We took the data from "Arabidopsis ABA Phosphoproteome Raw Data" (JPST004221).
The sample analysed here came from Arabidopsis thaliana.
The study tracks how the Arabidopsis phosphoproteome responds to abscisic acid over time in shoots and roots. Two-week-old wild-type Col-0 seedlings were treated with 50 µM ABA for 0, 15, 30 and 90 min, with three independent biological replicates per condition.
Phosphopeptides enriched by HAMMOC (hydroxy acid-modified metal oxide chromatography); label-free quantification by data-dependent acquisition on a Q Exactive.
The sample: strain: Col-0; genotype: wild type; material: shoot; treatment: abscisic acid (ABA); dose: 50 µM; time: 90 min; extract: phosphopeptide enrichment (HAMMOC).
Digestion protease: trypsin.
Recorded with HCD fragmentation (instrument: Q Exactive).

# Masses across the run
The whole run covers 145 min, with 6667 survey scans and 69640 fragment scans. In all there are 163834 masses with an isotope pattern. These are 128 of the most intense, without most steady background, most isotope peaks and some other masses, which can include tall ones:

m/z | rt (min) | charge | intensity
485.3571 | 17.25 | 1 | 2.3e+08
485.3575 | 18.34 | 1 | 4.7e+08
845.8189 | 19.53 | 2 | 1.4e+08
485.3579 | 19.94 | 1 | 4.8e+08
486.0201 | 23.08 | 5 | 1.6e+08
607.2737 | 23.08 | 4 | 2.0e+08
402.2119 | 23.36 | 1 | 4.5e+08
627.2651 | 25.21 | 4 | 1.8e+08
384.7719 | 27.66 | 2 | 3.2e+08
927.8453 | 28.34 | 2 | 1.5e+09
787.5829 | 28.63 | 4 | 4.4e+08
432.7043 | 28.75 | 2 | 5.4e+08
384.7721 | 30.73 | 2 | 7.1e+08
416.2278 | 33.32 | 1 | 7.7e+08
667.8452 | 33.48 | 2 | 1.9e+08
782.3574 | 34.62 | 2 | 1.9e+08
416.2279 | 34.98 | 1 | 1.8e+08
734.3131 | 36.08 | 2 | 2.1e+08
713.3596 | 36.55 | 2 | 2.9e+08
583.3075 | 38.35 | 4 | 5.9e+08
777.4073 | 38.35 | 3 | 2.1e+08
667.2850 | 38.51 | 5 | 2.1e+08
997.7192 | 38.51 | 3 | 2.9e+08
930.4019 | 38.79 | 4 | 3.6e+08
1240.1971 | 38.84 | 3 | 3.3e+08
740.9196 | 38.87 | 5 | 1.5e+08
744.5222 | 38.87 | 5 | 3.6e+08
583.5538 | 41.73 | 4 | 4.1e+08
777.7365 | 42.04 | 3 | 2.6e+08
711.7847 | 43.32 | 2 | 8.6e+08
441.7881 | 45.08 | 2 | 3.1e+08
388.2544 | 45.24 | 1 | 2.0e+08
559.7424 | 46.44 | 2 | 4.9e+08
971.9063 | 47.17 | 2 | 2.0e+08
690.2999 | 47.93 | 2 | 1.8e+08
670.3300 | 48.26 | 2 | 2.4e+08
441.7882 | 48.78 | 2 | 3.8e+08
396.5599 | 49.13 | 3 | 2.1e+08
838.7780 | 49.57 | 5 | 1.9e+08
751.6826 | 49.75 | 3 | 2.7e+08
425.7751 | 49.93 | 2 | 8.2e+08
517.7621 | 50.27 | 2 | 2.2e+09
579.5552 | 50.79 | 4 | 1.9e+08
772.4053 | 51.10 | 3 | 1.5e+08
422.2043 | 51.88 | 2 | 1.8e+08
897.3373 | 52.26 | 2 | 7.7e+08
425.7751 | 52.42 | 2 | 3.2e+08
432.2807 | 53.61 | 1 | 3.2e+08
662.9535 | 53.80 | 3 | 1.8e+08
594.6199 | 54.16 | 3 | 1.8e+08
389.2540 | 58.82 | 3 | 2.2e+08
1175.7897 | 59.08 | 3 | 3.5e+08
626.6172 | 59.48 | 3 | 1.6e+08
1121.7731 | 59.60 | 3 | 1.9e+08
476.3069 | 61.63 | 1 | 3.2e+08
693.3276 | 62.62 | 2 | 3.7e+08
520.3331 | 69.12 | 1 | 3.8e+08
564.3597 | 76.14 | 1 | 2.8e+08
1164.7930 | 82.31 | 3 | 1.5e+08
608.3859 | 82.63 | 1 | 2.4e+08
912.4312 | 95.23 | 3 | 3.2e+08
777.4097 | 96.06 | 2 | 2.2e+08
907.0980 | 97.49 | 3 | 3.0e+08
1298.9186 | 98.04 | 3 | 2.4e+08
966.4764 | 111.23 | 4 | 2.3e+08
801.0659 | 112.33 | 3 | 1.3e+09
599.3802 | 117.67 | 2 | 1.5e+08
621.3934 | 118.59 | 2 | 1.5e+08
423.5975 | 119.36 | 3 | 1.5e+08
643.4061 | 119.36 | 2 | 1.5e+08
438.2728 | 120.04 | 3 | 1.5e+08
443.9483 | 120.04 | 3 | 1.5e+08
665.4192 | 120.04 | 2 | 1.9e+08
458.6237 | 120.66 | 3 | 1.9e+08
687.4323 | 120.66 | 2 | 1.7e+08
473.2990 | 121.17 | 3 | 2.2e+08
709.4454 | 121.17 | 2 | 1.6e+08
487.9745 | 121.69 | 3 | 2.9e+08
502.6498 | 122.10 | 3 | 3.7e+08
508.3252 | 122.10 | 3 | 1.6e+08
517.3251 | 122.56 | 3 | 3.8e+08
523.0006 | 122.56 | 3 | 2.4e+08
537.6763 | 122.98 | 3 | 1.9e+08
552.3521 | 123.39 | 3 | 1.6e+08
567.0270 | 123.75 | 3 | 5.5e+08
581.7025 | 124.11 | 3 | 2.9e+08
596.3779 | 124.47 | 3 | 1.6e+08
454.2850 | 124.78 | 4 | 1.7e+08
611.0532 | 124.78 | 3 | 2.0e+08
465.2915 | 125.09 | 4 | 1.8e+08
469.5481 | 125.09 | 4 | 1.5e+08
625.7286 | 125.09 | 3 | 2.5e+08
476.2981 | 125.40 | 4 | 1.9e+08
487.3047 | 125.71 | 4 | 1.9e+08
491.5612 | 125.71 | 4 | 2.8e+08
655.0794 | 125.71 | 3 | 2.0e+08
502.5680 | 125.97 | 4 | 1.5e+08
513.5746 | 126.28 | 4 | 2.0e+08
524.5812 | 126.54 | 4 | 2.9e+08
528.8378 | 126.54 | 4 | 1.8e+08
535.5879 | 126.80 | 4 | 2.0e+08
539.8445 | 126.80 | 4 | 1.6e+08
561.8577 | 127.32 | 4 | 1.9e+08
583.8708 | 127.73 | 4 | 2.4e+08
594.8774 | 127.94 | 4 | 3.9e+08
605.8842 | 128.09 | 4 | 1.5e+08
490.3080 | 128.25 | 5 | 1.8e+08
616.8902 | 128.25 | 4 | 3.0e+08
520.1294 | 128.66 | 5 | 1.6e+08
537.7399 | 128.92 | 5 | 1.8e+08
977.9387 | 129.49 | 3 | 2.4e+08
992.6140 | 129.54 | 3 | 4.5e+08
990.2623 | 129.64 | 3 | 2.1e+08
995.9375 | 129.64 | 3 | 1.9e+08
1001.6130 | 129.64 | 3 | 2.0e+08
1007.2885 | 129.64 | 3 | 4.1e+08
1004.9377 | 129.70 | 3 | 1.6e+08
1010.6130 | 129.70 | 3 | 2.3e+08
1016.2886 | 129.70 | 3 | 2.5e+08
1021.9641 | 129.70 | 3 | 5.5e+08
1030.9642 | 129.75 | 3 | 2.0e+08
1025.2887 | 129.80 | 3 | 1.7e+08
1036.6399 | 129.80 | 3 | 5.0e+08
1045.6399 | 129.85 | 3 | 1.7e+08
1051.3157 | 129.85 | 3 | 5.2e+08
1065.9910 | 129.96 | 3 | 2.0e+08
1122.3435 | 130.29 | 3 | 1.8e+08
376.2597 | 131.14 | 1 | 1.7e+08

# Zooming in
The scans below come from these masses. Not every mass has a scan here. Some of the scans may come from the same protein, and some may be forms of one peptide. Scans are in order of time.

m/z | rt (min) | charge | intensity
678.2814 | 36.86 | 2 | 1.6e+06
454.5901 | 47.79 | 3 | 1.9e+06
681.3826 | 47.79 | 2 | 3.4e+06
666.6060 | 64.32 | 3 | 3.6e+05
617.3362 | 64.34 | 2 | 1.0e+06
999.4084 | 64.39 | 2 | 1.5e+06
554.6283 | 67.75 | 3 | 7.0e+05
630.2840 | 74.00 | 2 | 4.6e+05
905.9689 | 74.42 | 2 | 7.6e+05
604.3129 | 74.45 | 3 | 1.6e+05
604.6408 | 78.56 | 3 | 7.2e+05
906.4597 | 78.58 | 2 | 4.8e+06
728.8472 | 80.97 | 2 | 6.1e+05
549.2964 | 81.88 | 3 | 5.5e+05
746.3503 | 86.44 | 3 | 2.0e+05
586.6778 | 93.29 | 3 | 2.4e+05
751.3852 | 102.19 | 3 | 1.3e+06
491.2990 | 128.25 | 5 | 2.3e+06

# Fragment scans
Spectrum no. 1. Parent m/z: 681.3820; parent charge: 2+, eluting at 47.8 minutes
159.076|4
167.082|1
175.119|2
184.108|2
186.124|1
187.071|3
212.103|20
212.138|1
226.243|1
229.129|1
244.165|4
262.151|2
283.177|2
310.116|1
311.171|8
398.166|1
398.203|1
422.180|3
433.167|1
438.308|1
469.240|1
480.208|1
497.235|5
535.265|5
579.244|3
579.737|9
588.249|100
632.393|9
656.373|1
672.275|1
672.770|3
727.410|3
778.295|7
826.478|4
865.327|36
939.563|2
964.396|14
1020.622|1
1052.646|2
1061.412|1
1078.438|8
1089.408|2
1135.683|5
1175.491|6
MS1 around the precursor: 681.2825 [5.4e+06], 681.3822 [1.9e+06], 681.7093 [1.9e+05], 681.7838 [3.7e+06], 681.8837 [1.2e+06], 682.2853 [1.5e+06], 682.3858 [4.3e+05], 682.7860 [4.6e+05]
Peptide matches:
- KT(ph)LIVAAAAAQPK, probable
Annotation: {"b2-H3PO4+": 212.138, "y2+": 244.165, "b2+": 310.116, "b4-H3PO4+": 438.308, "parent-H3PO4++": 632.393, "y7+": 656.373, "y8+": 727.410, "y9+": 826.478, "y10+": 939.563, "b11-H3PO4+": 1020.622, "y11+": 1052.646, "y12-H3PO4+": 1135.683}

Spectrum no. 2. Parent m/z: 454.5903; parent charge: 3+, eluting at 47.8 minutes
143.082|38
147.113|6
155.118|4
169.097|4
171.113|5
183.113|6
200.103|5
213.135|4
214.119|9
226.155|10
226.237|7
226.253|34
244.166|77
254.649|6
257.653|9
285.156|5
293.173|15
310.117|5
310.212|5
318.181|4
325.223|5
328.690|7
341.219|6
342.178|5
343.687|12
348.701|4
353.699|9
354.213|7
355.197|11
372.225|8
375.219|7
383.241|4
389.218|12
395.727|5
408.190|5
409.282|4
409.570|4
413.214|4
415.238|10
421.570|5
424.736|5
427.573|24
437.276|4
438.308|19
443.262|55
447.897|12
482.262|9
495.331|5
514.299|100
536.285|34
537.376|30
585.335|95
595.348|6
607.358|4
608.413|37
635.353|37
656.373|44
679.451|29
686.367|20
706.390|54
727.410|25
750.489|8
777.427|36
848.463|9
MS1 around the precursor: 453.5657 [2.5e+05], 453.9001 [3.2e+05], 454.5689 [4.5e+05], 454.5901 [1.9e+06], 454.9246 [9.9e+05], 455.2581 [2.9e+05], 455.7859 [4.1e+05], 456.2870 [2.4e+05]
The same neutral mass as scan 1, at another charge and at about the same time. Shared peaks include that scan's b2+, y2+, y7+ and y8+.
Peptide matches:
- KT(ph)LIVAAAAAQPK, secure
Annotation: {"AA internal": 143.082, "y1+": 147.113, "VA internal": 171.113, "AQ internal": 200.103, "AAA internal": 214.119, "y2-H2O+": 226.155, "y2+": 244.166, "y5++": 257.653, "AAAA internal": 285.156, "y6++": 293.173, "b2+": 310.117, "b5++": 318.181, "b3-H3PO4+": 325.223, "y7++": 328.690, "AAAQ internal": 342.178, "b6++": 353.699, "y3-H2O+": 354.213, "y3-NH3+": 355.197, "y3+": 372.225, "b7++": 389.218, "T(ph)LI internal": 408.190, "b8++": 424.736, "b4-H3PO4+": 438.308, "y4+": 443.262, "y5+": 514.299, "b4+": 536.285, "b5-H3PO4+": 537.376, "y6+": 585.335, "a5+": 607.358, "b6-H3PO4+": 608.413, "b5+": 635.353, "y7+": 656.373, "b7-H3PO4+": 679.451, "b6+": 706.390, "y8+": 727.410, "b8-H3PO4+": 750.489, "b7+": 777.427, "b8+": 848.463}

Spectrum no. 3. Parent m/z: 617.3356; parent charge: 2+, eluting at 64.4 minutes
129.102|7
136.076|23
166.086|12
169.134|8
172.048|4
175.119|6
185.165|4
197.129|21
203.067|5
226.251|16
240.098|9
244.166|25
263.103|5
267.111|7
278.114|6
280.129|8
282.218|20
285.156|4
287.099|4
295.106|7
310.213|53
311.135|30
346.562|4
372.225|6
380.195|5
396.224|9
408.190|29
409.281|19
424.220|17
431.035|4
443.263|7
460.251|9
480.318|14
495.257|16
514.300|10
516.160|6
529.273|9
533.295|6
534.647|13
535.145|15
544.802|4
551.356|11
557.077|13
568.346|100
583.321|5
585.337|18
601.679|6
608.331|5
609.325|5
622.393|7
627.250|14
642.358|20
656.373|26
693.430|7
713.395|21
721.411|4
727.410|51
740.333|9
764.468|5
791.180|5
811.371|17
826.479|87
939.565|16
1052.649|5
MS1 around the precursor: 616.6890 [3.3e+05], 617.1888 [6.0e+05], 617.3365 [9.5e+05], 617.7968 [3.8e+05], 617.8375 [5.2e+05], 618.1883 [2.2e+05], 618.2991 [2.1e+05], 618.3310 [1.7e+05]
Relative to scan 2, this peptide measures about 128.09 Da lighter. Recurring here: that scan's y2+, y3+, y4+, y5+, y6+, y7+ and y8+. Moved by the same mass: scan 2's b4+ to 408.190 (b3+ here).
Peptide matches:
- T(ph)LIVAAAAAQPK, secure
Annotation: {"y1-H2O+": 129.102, "b2-H3PO4+": 197.129, "y2+": 244.166, "a2+": 267.111, "AAAA internal": 285.156, "b2+": 295.106, "b3-H3PO4+": 310.213, "y3+": 372.225, "a3+": 380.195, "b3+": 408.190, "b4-H3PO4+": 409.281, "y4+": 443.263, "b5-H3PO4+": 480.318, "y5+": 514.300, "b6-H3PO4+": 551.356, "parent-H3PO4++": 568.346, "y6+": 585.337, "parent-H2O++": 608.331, "b7-H3PO4+": 622.393, "y7+": 656.373, "b8-H3PO4+": 693.430, "y8+": 727.410, "b9-H3PO4+": 764.468, "y9+": 826.479, "y10+": 939.565, "y11+": 1052.649}

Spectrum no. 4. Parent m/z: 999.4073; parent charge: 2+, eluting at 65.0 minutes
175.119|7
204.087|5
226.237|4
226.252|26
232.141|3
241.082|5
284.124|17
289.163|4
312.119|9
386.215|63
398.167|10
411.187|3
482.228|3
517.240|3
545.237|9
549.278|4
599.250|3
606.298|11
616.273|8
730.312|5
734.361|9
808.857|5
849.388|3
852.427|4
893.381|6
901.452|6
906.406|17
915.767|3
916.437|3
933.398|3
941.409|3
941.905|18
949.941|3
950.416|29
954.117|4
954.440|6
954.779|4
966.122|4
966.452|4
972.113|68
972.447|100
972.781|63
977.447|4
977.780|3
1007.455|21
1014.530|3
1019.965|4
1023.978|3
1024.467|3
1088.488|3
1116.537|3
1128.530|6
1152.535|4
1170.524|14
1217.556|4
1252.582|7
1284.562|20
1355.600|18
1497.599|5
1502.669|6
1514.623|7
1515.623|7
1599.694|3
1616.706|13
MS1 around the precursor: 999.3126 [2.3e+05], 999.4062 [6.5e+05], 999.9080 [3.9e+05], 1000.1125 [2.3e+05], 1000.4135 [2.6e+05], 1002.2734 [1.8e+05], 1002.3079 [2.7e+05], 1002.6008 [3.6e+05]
Peptide matches:
- T(ph)AENFANYTGDQGYPGGR, secure
Annotation: {"y1+": 175.119, "y2+": 232.141, "b3-H3PO4+": 284.124, "y3+": 289.163, "y4+": 386.215, "b4-H3PO4+": 398.167, "b5-H3PO4+": 545.237, "y5+": 549.278, "y6+": 606.298, "b6-H3PO4+": 616.273, "b7-H3PO4+": 730.312, "y7+": 734.361, "y15++": 808.857, "y8+": 849.388, "b8-H3PO4+": 893.381, "y9+": 906.406, "parent-H3PO4++": 950.416, "y10+": 1007.455, "y11+": 1170.524, "y12+": 1284.562, "y13+": 1355.600, "y14+": 1502.669, "b14-H3PO4+": 1514.623, "b14-H3PO4+ isotope": 1515.623, "y15-NH3+": 1599.694, "y15+": 1616.706}

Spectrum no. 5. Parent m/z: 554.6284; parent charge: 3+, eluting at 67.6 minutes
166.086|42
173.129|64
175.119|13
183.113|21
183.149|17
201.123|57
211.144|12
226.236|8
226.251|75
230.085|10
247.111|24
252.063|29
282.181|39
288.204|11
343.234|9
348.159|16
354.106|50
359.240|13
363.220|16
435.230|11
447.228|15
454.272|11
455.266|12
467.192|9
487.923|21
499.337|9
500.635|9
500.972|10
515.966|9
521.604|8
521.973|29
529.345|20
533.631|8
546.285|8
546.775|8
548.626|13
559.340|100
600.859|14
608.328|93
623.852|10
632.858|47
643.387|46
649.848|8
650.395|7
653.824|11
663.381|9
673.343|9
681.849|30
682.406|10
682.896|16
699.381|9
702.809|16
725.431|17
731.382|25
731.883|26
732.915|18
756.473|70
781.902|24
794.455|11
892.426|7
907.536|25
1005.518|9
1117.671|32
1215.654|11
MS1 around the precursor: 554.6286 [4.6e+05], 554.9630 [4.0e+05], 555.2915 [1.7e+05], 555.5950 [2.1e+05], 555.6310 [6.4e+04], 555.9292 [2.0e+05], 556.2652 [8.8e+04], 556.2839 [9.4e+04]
Peptide matches:
- VTVM(ox)PIIS(ph)PERPVK, secure
Annotation: {"a2+": 173.129, "b2-H2O+": 183.113, "PI-CO internal": 183.149, "b2+": 201.123, "PI internal": 211.144, "VM(ox) internal": 247.111, "b3-H2O+": 282.181, "y3+": 343.234, "TVM(ox) internal": 348.159, "y6++": 363.220, "b4+": 447.228, "y8-H3PO4++": 454.272, "y12+++": 487.923, "y4+": 499.337, "y13+++": 521.604, "parent-H3PO4+++": 521.973, "parent-H2O+++": 548.626, "y10-H3PO4++": 559.340, "y10++": 608.328, "y11-H3PO4++": 632.858, "y11-CH4SO++": 649.848, "y11++": 681.849, "y12-CH4SO++": 699.381, "y6+": 725.431, "y12++": 731.382, "y12++ isotope": 731.883, "y13-H3PO4++": 732.915, "y13++": 781.902, "y7-H3PO4+": 794.455, "y7+": 892.426, "y8-H3PO4+": 907.536, "y8+": 1005.518, "y10-H3PO4+": 1117.671, "y10+": 1215.654}

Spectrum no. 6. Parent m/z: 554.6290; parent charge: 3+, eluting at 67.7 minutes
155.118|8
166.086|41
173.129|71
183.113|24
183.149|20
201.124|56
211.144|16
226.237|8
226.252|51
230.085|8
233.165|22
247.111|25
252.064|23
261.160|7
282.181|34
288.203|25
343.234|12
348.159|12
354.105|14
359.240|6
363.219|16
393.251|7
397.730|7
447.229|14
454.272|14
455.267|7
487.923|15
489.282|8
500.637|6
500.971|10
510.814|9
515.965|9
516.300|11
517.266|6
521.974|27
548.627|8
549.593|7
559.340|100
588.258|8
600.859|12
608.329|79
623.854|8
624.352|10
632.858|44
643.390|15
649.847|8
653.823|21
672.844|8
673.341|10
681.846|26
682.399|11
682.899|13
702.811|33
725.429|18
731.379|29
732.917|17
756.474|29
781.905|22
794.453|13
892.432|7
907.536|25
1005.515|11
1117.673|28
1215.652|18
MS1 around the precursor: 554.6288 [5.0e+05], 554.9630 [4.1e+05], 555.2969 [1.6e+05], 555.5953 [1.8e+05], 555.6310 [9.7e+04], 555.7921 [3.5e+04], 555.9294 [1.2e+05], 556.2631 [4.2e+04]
Same precursor as scan 5 and at about the same time. The peaks in common include scan 5's y7+, y8+, y10+, y10++, y11++, y12++, y12+++ and y13++.
Peptide matches:
- VTVM(ox)PIIS(ph)PERPVK, secure
Annotation: {"a2+": 173.129, "b2-H2O+": 183.113, "PI-CO internal": 183.149, "b2+": 201.124, "PI internal": 211.144, "VM(ox) internal": 247.111, "b3-H2O+": 282.181, "y3+": 343.234, "TVM(ox) internal": 348.159, "y6++": 363.219, "y7-H3PO4++": 397.730, "b4+": 447.229, "y8-H3PO4++": 454.272, "y12+++": 487.923, "y9-H3PO4++": 510.814, "parent-H3PO4+++": 521.974, "parent-H2O+++": 548.627, "y10-H3PO4++": 559.340, "y10++": 608.329, "y11-H3PO4++": 632.858, "y11-CH4SO++": 649.847, "y11-H2O++": 672.844, "y11-H2O++ isotope": 673.341, "y11++": 681.846, "y12-H3PO4++": 682.399, "y12-H3PO4++ isotope": 682.899, "y6+": 725.429, "y12++": 731.379, "y13-H3PO4++": 732.917, "y13++": 781.905, "y7-H3PO4+": 794.453, "y7+": 892.432, "y8-H3PO4+": 907.536, "y8+": 1005.515, "y10-H3PO4+": 1117.673, "y10+": 1215.652}

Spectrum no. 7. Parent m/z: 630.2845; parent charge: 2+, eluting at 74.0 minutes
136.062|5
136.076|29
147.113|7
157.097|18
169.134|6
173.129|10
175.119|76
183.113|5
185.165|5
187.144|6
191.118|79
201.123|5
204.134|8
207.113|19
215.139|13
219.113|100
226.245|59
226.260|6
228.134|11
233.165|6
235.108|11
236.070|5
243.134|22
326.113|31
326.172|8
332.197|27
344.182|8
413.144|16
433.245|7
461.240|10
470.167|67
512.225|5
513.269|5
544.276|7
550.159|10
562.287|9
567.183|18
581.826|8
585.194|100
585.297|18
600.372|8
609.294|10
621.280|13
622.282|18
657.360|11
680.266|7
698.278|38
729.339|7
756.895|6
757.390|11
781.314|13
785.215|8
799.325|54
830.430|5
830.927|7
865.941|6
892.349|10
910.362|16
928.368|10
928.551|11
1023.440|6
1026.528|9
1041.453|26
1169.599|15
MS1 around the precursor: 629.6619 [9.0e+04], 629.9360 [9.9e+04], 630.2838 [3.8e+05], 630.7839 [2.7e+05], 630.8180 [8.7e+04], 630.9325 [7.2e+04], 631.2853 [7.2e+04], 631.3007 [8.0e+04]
Peptide matches:
- AFLETLDGSC(triox)R, probable
Annotation: {"y1+": 175.119, "TL-CO internal": 187.144, "a2+": 191.118, "TL internal": 215.139, "b2+": 219.113, "LE internal": 243.134, "y2+": 326.113, "LET-H2O internal": 326.172, "b3+": 332.197, "LET internal": 344.182, "y3+": 413.144, "a4+": 433.245, "b4+": 461.240, "y4+": 470.167, "y9-H2O++": 512.225, "b5-H2O+": 544.276, "b5+": 562.287, "y5-H2O+": 567.183, "y5+": 585.194, "parent-H2O++": 621.280, "b6-H2O+": 657.360, "y6-H2O+": 680.266, "y6+": 698.278, "y7-H2O+": 781.314, "y7+": 799.325, "y8-H2O+": 910.362, "y8+": 928.368, "y9-H2O+": 1023.440, "y9+": 1041.453}

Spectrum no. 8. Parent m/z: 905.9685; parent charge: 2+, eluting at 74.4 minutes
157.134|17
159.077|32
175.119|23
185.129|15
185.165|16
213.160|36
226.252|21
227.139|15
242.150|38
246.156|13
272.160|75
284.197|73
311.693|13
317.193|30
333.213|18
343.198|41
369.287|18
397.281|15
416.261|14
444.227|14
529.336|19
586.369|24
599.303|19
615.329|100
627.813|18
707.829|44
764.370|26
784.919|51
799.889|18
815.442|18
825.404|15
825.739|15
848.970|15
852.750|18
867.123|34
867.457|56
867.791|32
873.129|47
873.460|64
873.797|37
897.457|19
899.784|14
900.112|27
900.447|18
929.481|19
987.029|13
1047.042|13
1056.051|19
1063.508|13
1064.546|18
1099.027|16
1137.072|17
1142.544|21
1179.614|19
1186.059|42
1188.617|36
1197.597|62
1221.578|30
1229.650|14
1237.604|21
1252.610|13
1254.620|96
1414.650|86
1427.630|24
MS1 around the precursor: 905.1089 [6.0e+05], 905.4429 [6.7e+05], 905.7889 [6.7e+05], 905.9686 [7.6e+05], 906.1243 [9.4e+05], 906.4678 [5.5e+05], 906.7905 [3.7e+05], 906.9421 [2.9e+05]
Peptide matches:
- VLAIC(cam)GPGNNGGDGLVAAR, secure
Annotation: {"y1+": 175.119, "a2+": 185.165, "b2+": 213.160, "VAA internal": 242.150, "y2+": 246.156, "b3+": 284.197, "y3+": 317.193, "a4+": 369.287, "b4+": 397.281, "y4+": 416.261, "y6+": 586.369, "y13++": 599.303, "y14++": 627.813, "y15++": 707.829, "y16++": 764.370, "y17++": 799.889, "y9+": 815.442, "parent-NH3++": 897.457, "y10+": 929.481, "y13+": 1197.597, "y14+": 1254.620, "y15+": 1414.650}

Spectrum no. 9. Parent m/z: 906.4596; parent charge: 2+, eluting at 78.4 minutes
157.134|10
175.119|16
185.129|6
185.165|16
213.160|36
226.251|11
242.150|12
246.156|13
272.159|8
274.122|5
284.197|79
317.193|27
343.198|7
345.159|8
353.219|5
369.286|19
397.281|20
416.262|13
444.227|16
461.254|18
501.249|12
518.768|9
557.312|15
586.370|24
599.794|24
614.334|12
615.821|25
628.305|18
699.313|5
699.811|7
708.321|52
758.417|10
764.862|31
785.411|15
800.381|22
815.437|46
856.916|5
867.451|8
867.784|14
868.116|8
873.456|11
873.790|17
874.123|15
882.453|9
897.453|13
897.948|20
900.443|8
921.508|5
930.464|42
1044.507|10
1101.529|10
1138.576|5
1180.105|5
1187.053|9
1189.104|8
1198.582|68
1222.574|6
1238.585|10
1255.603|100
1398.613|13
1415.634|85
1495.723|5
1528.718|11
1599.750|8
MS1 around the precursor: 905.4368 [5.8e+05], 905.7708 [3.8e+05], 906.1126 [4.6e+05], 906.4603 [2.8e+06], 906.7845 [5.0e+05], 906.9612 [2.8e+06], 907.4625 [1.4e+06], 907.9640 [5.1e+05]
Relative to scan 8, this peptide measures about 0.98 Da heavier. Recurring here: that scan's b3+, b4+, y1+, y2+, y3+, y4+, y6+ and y9+. Moved by the same mass, divided by the ion's charge: scan 8's y10+ to 930.464, y13+ to 1198.582, y13++ to 599.794, y14+ to 1255.603, y14++ to 628.305.
Peptide matches:
- VLAIC(cam)GPGNN(deam)GGDGLVAAR, secure
Annotation: {"LA-CO internal": 157.134, "y1+": 175.119, "LA internal": 185.129, "a2+": 185.165, "b2+": 213.160, "VAA internal": 242.150, "y2+": 246.156, "IC(cam) internal": 274.122, "b3+": 284.197, "y3+": 317.193, "AIC(cam) internal": 345.159, "a4+": 369.286, "b4+": 397.281, "y4+": 416.262, "b5+": 557.312, "y6+": 586.370, "y13++": 599.794, "b6+": 614.334, "y14++": 628.305, "y15-H2O++": 699.313, "y15-NH3++": 699.811, "y15++": 708.321, "y8+": 758.417, "y16++": 764.862, "y17++": 800.381, "y9+": 815.437, "y18++": 856.916, "b9+": 882.453, "parent-H2O++": 897.453, "parent-NH3++": 897.948, "y10+": 930.464, "y11+": 1044.507, "y12+": 1101.529, "y13+": 1198.582, "y14-NH3+": 1238.585, "y14+": 1255.603, "y15-NH3+": 1398.613, "y15+": 1415.634, "b16+": 1495.723, "y16+": 1528.718, "y17+": 1599.750}

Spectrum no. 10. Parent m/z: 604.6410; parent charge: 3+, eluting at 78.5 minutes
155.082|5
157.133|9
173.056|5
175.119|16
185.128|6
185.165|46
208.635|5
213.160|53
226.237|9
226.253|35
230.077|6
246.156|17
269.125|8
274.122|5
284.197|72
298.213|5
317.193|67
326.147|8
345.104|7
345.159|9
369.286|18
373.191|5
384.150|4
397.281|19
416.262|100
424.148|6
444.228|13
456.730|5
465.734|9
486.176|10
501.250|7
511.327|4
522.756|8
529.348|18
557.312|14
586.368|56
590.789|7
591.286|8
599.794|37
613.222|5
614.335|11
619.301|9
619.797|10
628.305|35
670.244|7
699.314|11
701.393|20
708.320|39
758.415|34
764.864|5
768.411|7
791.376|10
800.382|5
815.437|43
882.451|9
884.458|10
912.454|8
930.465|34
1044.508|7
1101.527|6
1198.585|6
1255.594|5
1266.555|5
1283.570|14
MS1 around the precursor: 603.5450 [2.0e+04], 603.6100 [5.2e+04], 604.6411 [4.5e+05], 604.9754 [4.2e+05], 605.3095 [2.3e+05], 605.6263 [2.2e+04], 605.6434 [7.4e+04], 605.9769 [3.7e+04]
The same neutral mass as scan 9, in a different charge state and at about the same time. The peaks in common include that scan's y12+, y13+, y13++, y14+, y14++, y15++, y16++ and y17++.
Peptide matches:
- VLAIC(cam)GPGNN(deam)GGDGLVAAR, secure
Annotation: {"GP internal": 155.082, "LA-CO internal": 157.133, "N(deam)G internal": 173.056, "y1+": 175.119, "LA internal": 185.128, "a2+": 185.165, "y4++": 208.635, "b2+": 213.160, "NN(deam) internal": 230.077, "y2+": 246.156, "PGN internal": 269.125, "IC(cam) internal": 274.122, "b3+": 284.197, "LAI internal": 298.213, "y3+": 317.193, "GPGN internal": 326.147, "N(deam)GGD internal": 345.104, "AIC(cam) internal": 345.159, "a4+": 369.286, "PGNN(deam) internal": 384.150, "b4+": 397.281, "y4+": 416.262, "y10-H2O++": 456.730, "y10++": 465.734, "y11++": 522.756, "y5+": 529.348, "b5+": 557.312, "y6+": 586.368, "y13-H2O++": 590.789, "y13-NH3++": 591.286, "y13++": 599.794, "b6+": 614.335, "y14-H2O++": 619.301, "y14-NH3++": 619.797, "y14++": 628.305, "y15-H2O++": 699.314, "y7+": 701.393, "y15++": 708.320, "y8+": 758.415, "y16++": 764.864, "b8+": 768.411, "y17-H2O++": 791.376, "y17++": 800.382, "y9+": 815.437, "b9+": 882.451, "y10-H2O+": 912.454, "y10+": 930.465, "y11+": 1044.508, "y12+": 1101.527, "y13+": 1198.585, "y14+": 1255.594, "b14+": 1283.570}

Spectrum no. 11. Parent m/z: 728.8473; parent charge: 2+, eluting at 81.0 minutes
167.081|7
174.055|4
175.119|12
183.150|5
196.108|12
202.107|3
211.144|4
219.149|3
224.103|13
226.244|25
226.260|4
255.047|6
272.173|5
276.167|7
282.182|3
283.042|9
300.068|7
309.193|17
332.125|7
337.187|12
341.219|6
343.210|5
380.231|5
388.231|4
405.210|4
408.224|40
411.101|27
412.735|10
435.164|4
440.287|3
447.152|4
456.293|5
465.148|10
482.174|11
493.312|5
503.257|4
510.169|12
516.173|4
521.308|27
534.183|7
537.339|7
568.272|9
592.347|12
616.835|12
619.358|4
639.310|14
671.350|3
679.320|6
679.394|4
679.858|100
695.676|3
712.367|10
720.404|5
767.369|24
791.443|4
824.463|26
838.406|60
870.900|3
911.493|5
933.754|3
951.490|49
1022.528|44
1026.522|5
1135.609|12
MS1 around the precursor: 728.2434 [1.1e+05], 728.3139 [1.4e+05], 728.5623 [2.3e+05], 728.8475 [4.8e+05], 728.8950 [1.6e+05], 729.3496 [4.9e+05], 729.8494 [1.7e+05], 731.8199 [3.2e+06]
Peptide matches:
- GS(ph)PLALAQAYETR, secure
Annotation: {"y1+": 175.119, "PL-CO internal": 183.150, "PL internal": 211.144, "b3-H3PO4+": 224.103, "y2+": 276.167, "PLA internal": 282.182, "b4-H3PO4+": 337.187, "y3+": 405.210, "b5-H3PO4+": 408.224, "b4+": 435.164, "y9-NH3++": 503.257, "b6-H3PO4+": 521.308, "y4+": 568.272, "b7-H3PO4+": 592.347, "y11++": 616.835, "y5+": 639.310, "parent-H3PO4++": 679.858, "b8-H3PO4+": 720.404, "y6+": 767.369, "b9-H3PO4+": 791.443, "y7+": 838.406, "y8+": 951.490, "y9+": 1022.528, "y10+": 1135.609}

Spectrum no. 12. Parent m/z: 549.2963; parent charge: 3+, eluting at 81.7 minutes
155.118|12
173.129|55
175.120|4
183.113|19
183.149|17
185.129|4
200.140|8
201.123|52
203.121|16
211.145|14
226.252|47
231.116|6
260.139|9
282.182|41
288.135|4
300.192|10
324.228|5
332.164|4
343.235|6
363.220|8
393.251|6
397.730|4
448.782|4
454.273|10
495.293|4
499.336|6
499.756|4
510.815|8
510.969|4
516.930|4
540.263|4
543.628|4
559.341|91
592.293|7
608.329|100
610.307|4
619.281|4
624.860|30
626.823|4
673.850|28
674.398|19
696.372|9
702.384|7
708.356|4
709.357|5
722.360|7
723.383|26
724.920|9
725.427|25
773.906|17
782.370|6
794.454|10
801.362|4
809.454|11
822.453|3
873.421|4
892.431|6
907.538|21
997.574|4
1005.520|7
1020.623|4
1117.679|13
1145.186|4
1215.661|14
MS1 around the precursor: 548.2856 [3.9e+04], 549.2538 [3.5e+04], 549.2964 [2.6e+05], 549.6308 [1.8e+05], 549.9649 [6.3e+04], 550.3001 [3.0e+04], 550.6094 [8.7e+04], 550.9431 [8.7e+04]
Against scan 5, the neutral mass is about 16.00 Da lighter. Recurring here: scan 5's y3+, y4+, y6+, y6++, y7+, y8+, y10+ and y10++. Shifted by that mass, divided by the ion's charge: that scan's y11++ to 673.850, y12++ to 723.383, y13++ to 773.906.
Peptide matches:
- VTVMPIIS(ph)PERPVK, secure
Annotation: {"a2+": 173.129, "b2-H2O+": 183.113, "PI-CO internal": 183.149, "b2+": 201.123, "VM-CO internal": 203.121, "PI internal": 211.145, "VM internal": 231.116, "b3-H2O+": 282.182, "b3+": 300.192, "PII internal": 324.228, "TVM internal": 332.164, "y3+": 343.235, "y6++": 363.220, "y7-H3PO4++": 397.730, "y8-H3PO4++": 454.273, "y4+": 499.336, "y9-H3PO4++": 510.815, "y10-H3PO4++": 559.341, "y10++": 608.329, "y11-H3PO4++": 624.860, "y11++": 673.850, "y12-H3PO4++": 674.398, "y12++": 723.383, "y13-H3PO4++": 724.920, "y6+": 725.427, "y13++": 773.906, "y7-H3PO4+": 794.454, "y7+": 892.431, "y8-H3PO4+": 907.538, "y8+": 1005.520, "y9-H3PO4+": 1020.623, "y10-H3PO4+": 1117.679, "y10+": 1215.661}

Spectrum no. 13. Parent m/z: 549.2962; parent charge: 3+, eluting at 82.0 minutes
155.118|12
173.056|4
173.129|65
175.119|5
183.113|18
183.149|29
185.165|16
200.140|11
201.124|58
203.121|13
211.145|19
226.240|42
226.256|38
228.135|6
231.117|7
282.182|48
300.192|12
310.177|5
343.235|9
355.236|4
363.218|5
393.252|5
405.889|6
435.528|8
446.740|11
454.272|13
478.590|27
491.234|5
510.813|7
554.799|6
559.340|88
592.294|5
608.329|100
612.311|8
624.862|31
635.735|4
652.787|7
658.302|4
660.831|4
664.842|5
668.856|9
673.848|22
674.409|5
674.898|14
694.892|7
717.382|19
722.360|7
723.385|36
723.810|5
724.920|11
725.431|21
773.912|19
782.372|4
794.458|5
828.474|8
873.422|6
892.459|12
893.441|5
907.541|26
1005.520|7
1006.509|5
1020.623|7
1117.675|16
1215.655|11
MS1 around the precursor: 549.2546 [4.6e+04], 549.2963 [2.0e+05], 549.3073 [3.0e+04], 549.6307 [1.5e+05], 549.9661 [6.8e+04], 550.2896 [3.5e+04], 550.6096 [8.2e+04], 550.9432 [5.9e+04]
Same precursor as scan 12 and at about the same time. Shared peaks include scan 12's y6+, y6++, y8+, y10+, y10++, y11++, y12++ and y13++.
Peptide matches:
- VTVMPIIS(ph)PERPVK, secure
Annotation: {"a2+": 173.129, "b2-H2O+": 183.113, "PI-CO internal": 183.149, "b2+": 201.124, "VM-CO internal": 203.121, "PI internal": 211.145, "VM internal": 231.117, "b3-H2O+": 282.182, "b3+": 300.192, "y3+": 343.235, "y6++": 363.218, "y8-H3PO4++": 454.272, "y9-H3PO4++": 510.813, "y10-H3PO4++": 559.340, "y10++": 608.329, "y11-H3PO4++": 624.862, "y11-H2O++": 664.842, "y11++": 673.848, "y12++": 723.385, "y13-H3PO4++": 724.920, "y6+": 725.431, "y13++": 773.912, "y7-H3PO4+": 794.458, "y8-H3PO4+": 907.541, "y8+": 1005.520, "y9-H3PO4+": 1020.623, "y10-H3PO4+": 1117.675, "y10+": 1215.655}

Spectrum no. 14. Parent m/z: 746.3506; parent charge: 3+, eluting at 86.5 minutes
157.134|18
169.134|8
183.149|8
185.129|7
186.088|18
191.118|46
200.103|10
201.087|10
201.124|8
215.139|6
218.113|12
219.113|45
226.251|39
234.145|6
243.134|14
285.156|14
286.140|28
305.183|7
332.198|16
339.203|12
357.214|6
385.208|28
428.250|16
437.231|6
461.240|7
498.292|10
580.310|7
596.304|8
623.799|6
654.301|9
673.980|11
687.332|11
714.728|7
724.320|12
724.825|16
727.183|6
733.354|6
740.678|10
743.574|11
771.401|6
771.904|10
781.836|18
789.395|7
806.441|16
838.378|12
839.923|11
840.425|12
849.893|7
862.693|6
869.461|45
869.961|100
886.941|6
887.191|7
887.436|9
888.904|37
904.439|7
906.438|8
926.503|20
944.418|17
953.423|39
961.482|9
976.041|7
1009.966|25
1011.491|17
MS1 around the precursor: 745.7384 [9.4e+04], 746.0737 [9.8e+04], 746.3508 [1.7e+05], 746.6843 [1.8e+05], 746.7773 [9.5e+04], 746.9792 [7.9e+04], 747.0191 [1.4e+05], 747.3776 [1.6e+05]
Relative to scan 7, the neutral mass is about 977.48 Da heavier. Recurring here: that scan's b2+, b3+ and b4+.
Peptide matches:
- AFLETLDGSC(cam)RT(ph)PIAGYASK, favoured
- AFLETLDGS(ph)C(cam)RTPIAGYASK, outside chance
Annotation, assuming the first: {"a2+": 191.118, "b2+": 219.113, "y2+": 234.145, "LDG internal": 286.140, "y3+": 305.183, "b3+": 332.198, "PIAG internal": 339.203, "b4+": 461.240, "y6+": 596.304, "y13++": 724.320, "y13++ isotope": 724.825, "parent-NH3+++": 740.678, "y14++": 781.836, "y15-H3PO4++": 789.395, "y8+": 806.441, "y15++": 838.378, "y16-H3PO4++": 839.923, "y16-H3PO4++ isotope": 840.425, "y16++": 888.904, "y17-H3PO4++": 904.439, "y17-H2O++": 944.418, "y17++": 953.423, "y18++": 1009.966}

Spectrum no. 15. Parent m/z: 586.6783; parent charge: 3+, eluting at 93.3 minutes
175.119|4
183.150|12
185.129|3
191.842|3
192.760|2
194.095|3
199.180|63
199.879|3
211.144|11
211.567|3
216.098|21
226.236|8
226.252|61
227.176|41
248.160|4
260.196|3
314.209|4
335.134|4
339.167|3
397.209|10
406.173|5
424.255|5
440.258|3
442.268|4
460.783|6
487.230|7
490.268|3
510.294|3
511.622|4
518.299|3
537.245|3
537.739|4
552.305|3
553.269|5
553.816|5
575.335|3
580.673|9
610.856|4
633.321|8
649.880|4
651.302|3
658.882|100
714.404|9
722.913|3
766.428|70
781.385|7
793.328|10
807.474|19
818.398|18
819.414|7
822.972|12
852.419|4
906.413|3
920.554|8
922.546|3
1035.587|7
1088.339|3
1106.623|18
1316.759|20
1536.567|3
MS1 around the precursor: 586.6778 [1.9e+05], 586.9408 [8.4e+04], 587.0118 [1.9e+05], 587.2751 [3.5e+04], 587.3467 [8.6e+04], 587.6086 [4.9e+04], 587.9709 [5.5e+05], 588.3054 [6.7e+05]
Peptide matches:
- ILSQPLADIGGKGLFTK, secure
Annotation: {"PL-CO internal": 183.150, "LA internal": 185.129, "a2+": 199.180, "PL internal": 211.144, "SQ internal": 216.098, "b2+": 227.176, "y2+": 248.160, "b3+": 314.209, "PLAD internal": 397.209, "b4-H2O+": 424.255, "b4+": 442.268, "y9++": 460.783, "PLADI internal": 510.294, "y10++": 518.299, "y11++": 553.816, "parent-H2O+++": 580.673, "y13-H2O++": 649.880, "y13++": 658.882, "y14-NH3++": 714.404, "y14++": 722.913, "y15++": 766.428, "y8+": 807.474, "y16++": 822.972, "y9+": 920.554, "y10+": 1035.587, "y11+": 1106.623, "y13+": 1316.759}

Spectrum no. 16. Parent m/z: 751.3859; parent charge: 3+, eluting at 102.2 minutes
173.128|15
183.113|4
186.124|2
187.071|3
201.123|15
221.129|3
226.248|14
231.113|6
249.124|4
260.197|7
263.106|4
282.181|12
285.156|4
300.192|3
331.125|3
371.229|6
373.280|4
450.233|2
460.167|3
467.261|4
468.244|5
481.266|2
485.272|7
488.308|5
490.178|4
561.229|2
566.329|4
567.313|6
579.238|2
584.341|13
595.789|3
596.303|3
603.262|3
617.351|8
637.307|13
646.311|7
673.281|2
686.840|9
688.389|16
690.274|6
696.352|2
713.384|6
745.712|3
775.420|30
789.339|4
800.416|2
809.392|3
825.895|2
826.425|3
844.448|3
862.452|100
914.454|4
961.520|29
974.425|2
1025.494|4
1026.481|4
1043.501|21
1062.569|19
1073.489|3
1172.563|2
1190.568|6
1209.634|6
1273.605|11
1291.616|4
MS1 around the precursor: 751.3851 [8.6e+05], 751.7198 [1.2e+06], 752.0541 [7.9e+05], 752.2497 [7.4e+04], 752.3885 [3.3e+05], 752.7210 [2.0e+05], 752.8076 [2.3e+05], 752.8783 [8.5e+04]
Peptide matches:
- VTVANVESGGEFTVSSAEDILK, secure
Annotation: {"a2+": 173.128, "b2-H2O+": 183.113, "GE internal": 187.071, "b2+": 201.123, "FT-CO internal": 221.129, "FT-H2O internal": 231.113, "FT internal": 249.124, "y2+": 260.197, "b3-H2O+": 282.181, "VAN internal": 285.156, "b3+": 300.192, "ESGG internal": 331.125, "b4+": 371.229, "y3+": 373.280, "b5-H2O+": 467.261, "b5-NH3+": 468.244, "y9++": 481.266, "b5+": 485.272, "y4+": 488.308, "b6-H2O+": 566.329, "b6-NH3+": 567.313, "b6+": 584.341, "y5+": 617.351, "y6+": 688.389, "b7-NH3+": 696.352, "b7+": 713.384, "parent-NH3+++": 745.712, "y7+": 775.420, "b8+": 800.416, "y16-H2O++": 825.895, "y8-H2O+": 844.448, "y8+": 862.452, "b10+": 914.454, "y9+": 961.520, "b11-H2O+": 1025.494, "b11-NH3+": 1026.481, "b11+": 1043.501, "y10+": 1062.569, "b12-H2O+": 1172.563, "b12+": 1190.568, "y11+": 1209.634, "b13-H2O+": 1273.605, "b13+": 1291.616}

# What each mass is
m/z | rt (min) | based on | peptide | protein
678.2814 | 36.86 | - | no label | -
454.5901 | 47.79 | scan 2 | KT(ph)LIVAAAAAQPK | Chlorophyll a-b binding protein, chloroplastic (A0A654EA44)
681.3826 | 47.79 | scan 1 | KT(ph)LIVAAAAAQPK | Chlorophyll a-b binding protein, chloroplastic (A0A654EA44)
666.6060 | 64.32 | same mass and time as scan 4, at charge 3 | T(ph)AENFANYTGDQGYPGGR | Chlorophyll a-b binding protein, chloroplastic (A0A654EA44)
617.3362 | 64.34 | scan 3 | T(ph)LIVAAAAAQPK | Chlorophyll a-b binding protein, chloroplastic (A0A654EA44)
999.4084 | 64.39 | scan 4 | T(ph)AENFANYTGDQGYPGGR | Chlorophyll a-b binding protein, chloroplastic (A0A654EA44)
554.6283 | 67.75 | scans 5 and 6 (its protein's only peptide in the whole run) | VTVM(ox)PIIS(ph)PERPVK | SRF3 (rests on one peptide)
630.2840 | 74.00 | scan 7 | AFLETLDGSC(triox)R | HEMC
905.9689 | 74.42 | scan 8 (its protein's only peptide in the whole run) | VLAIC(cam)GPGNNGGDGLVAAR | PPOX1 (rests on one peptide)
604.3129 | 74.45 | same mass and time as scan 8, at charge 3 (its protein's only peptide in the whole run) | VLAIC(cam)GPGNNGGDGLVAAR | PPOX1 (rests on one peptide)
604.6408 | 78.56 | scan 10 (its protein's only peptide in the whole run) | VLAIC(cam)GPGNN(deam)GGDGLVAAR | PPOX1 (rests on one peptide)
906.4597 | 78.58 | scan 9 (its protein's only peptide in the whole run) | VLAIC(cam)GPGNN(deam)GGDGLVAAR | PPOX1 (rests on one peptide)
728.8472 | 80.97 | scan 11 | GS(ph)PLALAQAYETR | HEMC
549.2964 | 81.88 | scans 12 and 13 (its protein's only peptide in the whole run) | VTVMPIIS(ph)PERPVK | SRF3 (rests on one peptide)
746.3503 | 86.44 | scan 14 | AFLETLDGSC(cam)RT(ph)PIAGYASK (site uncertain) | HEMC
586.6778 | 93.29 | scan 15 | ILSQPLADIGGKGLFTK | HEMC
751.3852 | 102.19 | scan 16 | VTVANVESGGEFTVSSAEDILK | a variant or close relative of PRXIIB
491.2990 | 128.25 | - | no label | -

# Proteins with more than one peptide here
- Scans 1, 2, 3 and 4: 3 peptides of Chlorophyll a-b binding protein, chloroplastic (AN1_LOCUS1714, A0A654EA44). These scans cover residues 42-54 and 181-198 of its 258 residues.
- Scans 7, 11, 14 and 15: 4 peptides of Porphobilinogen deaminase, chloroplastic (HEMC, Q43316). These scans cover residues 81-93, 121-137 and 307-326 of its 382 residues.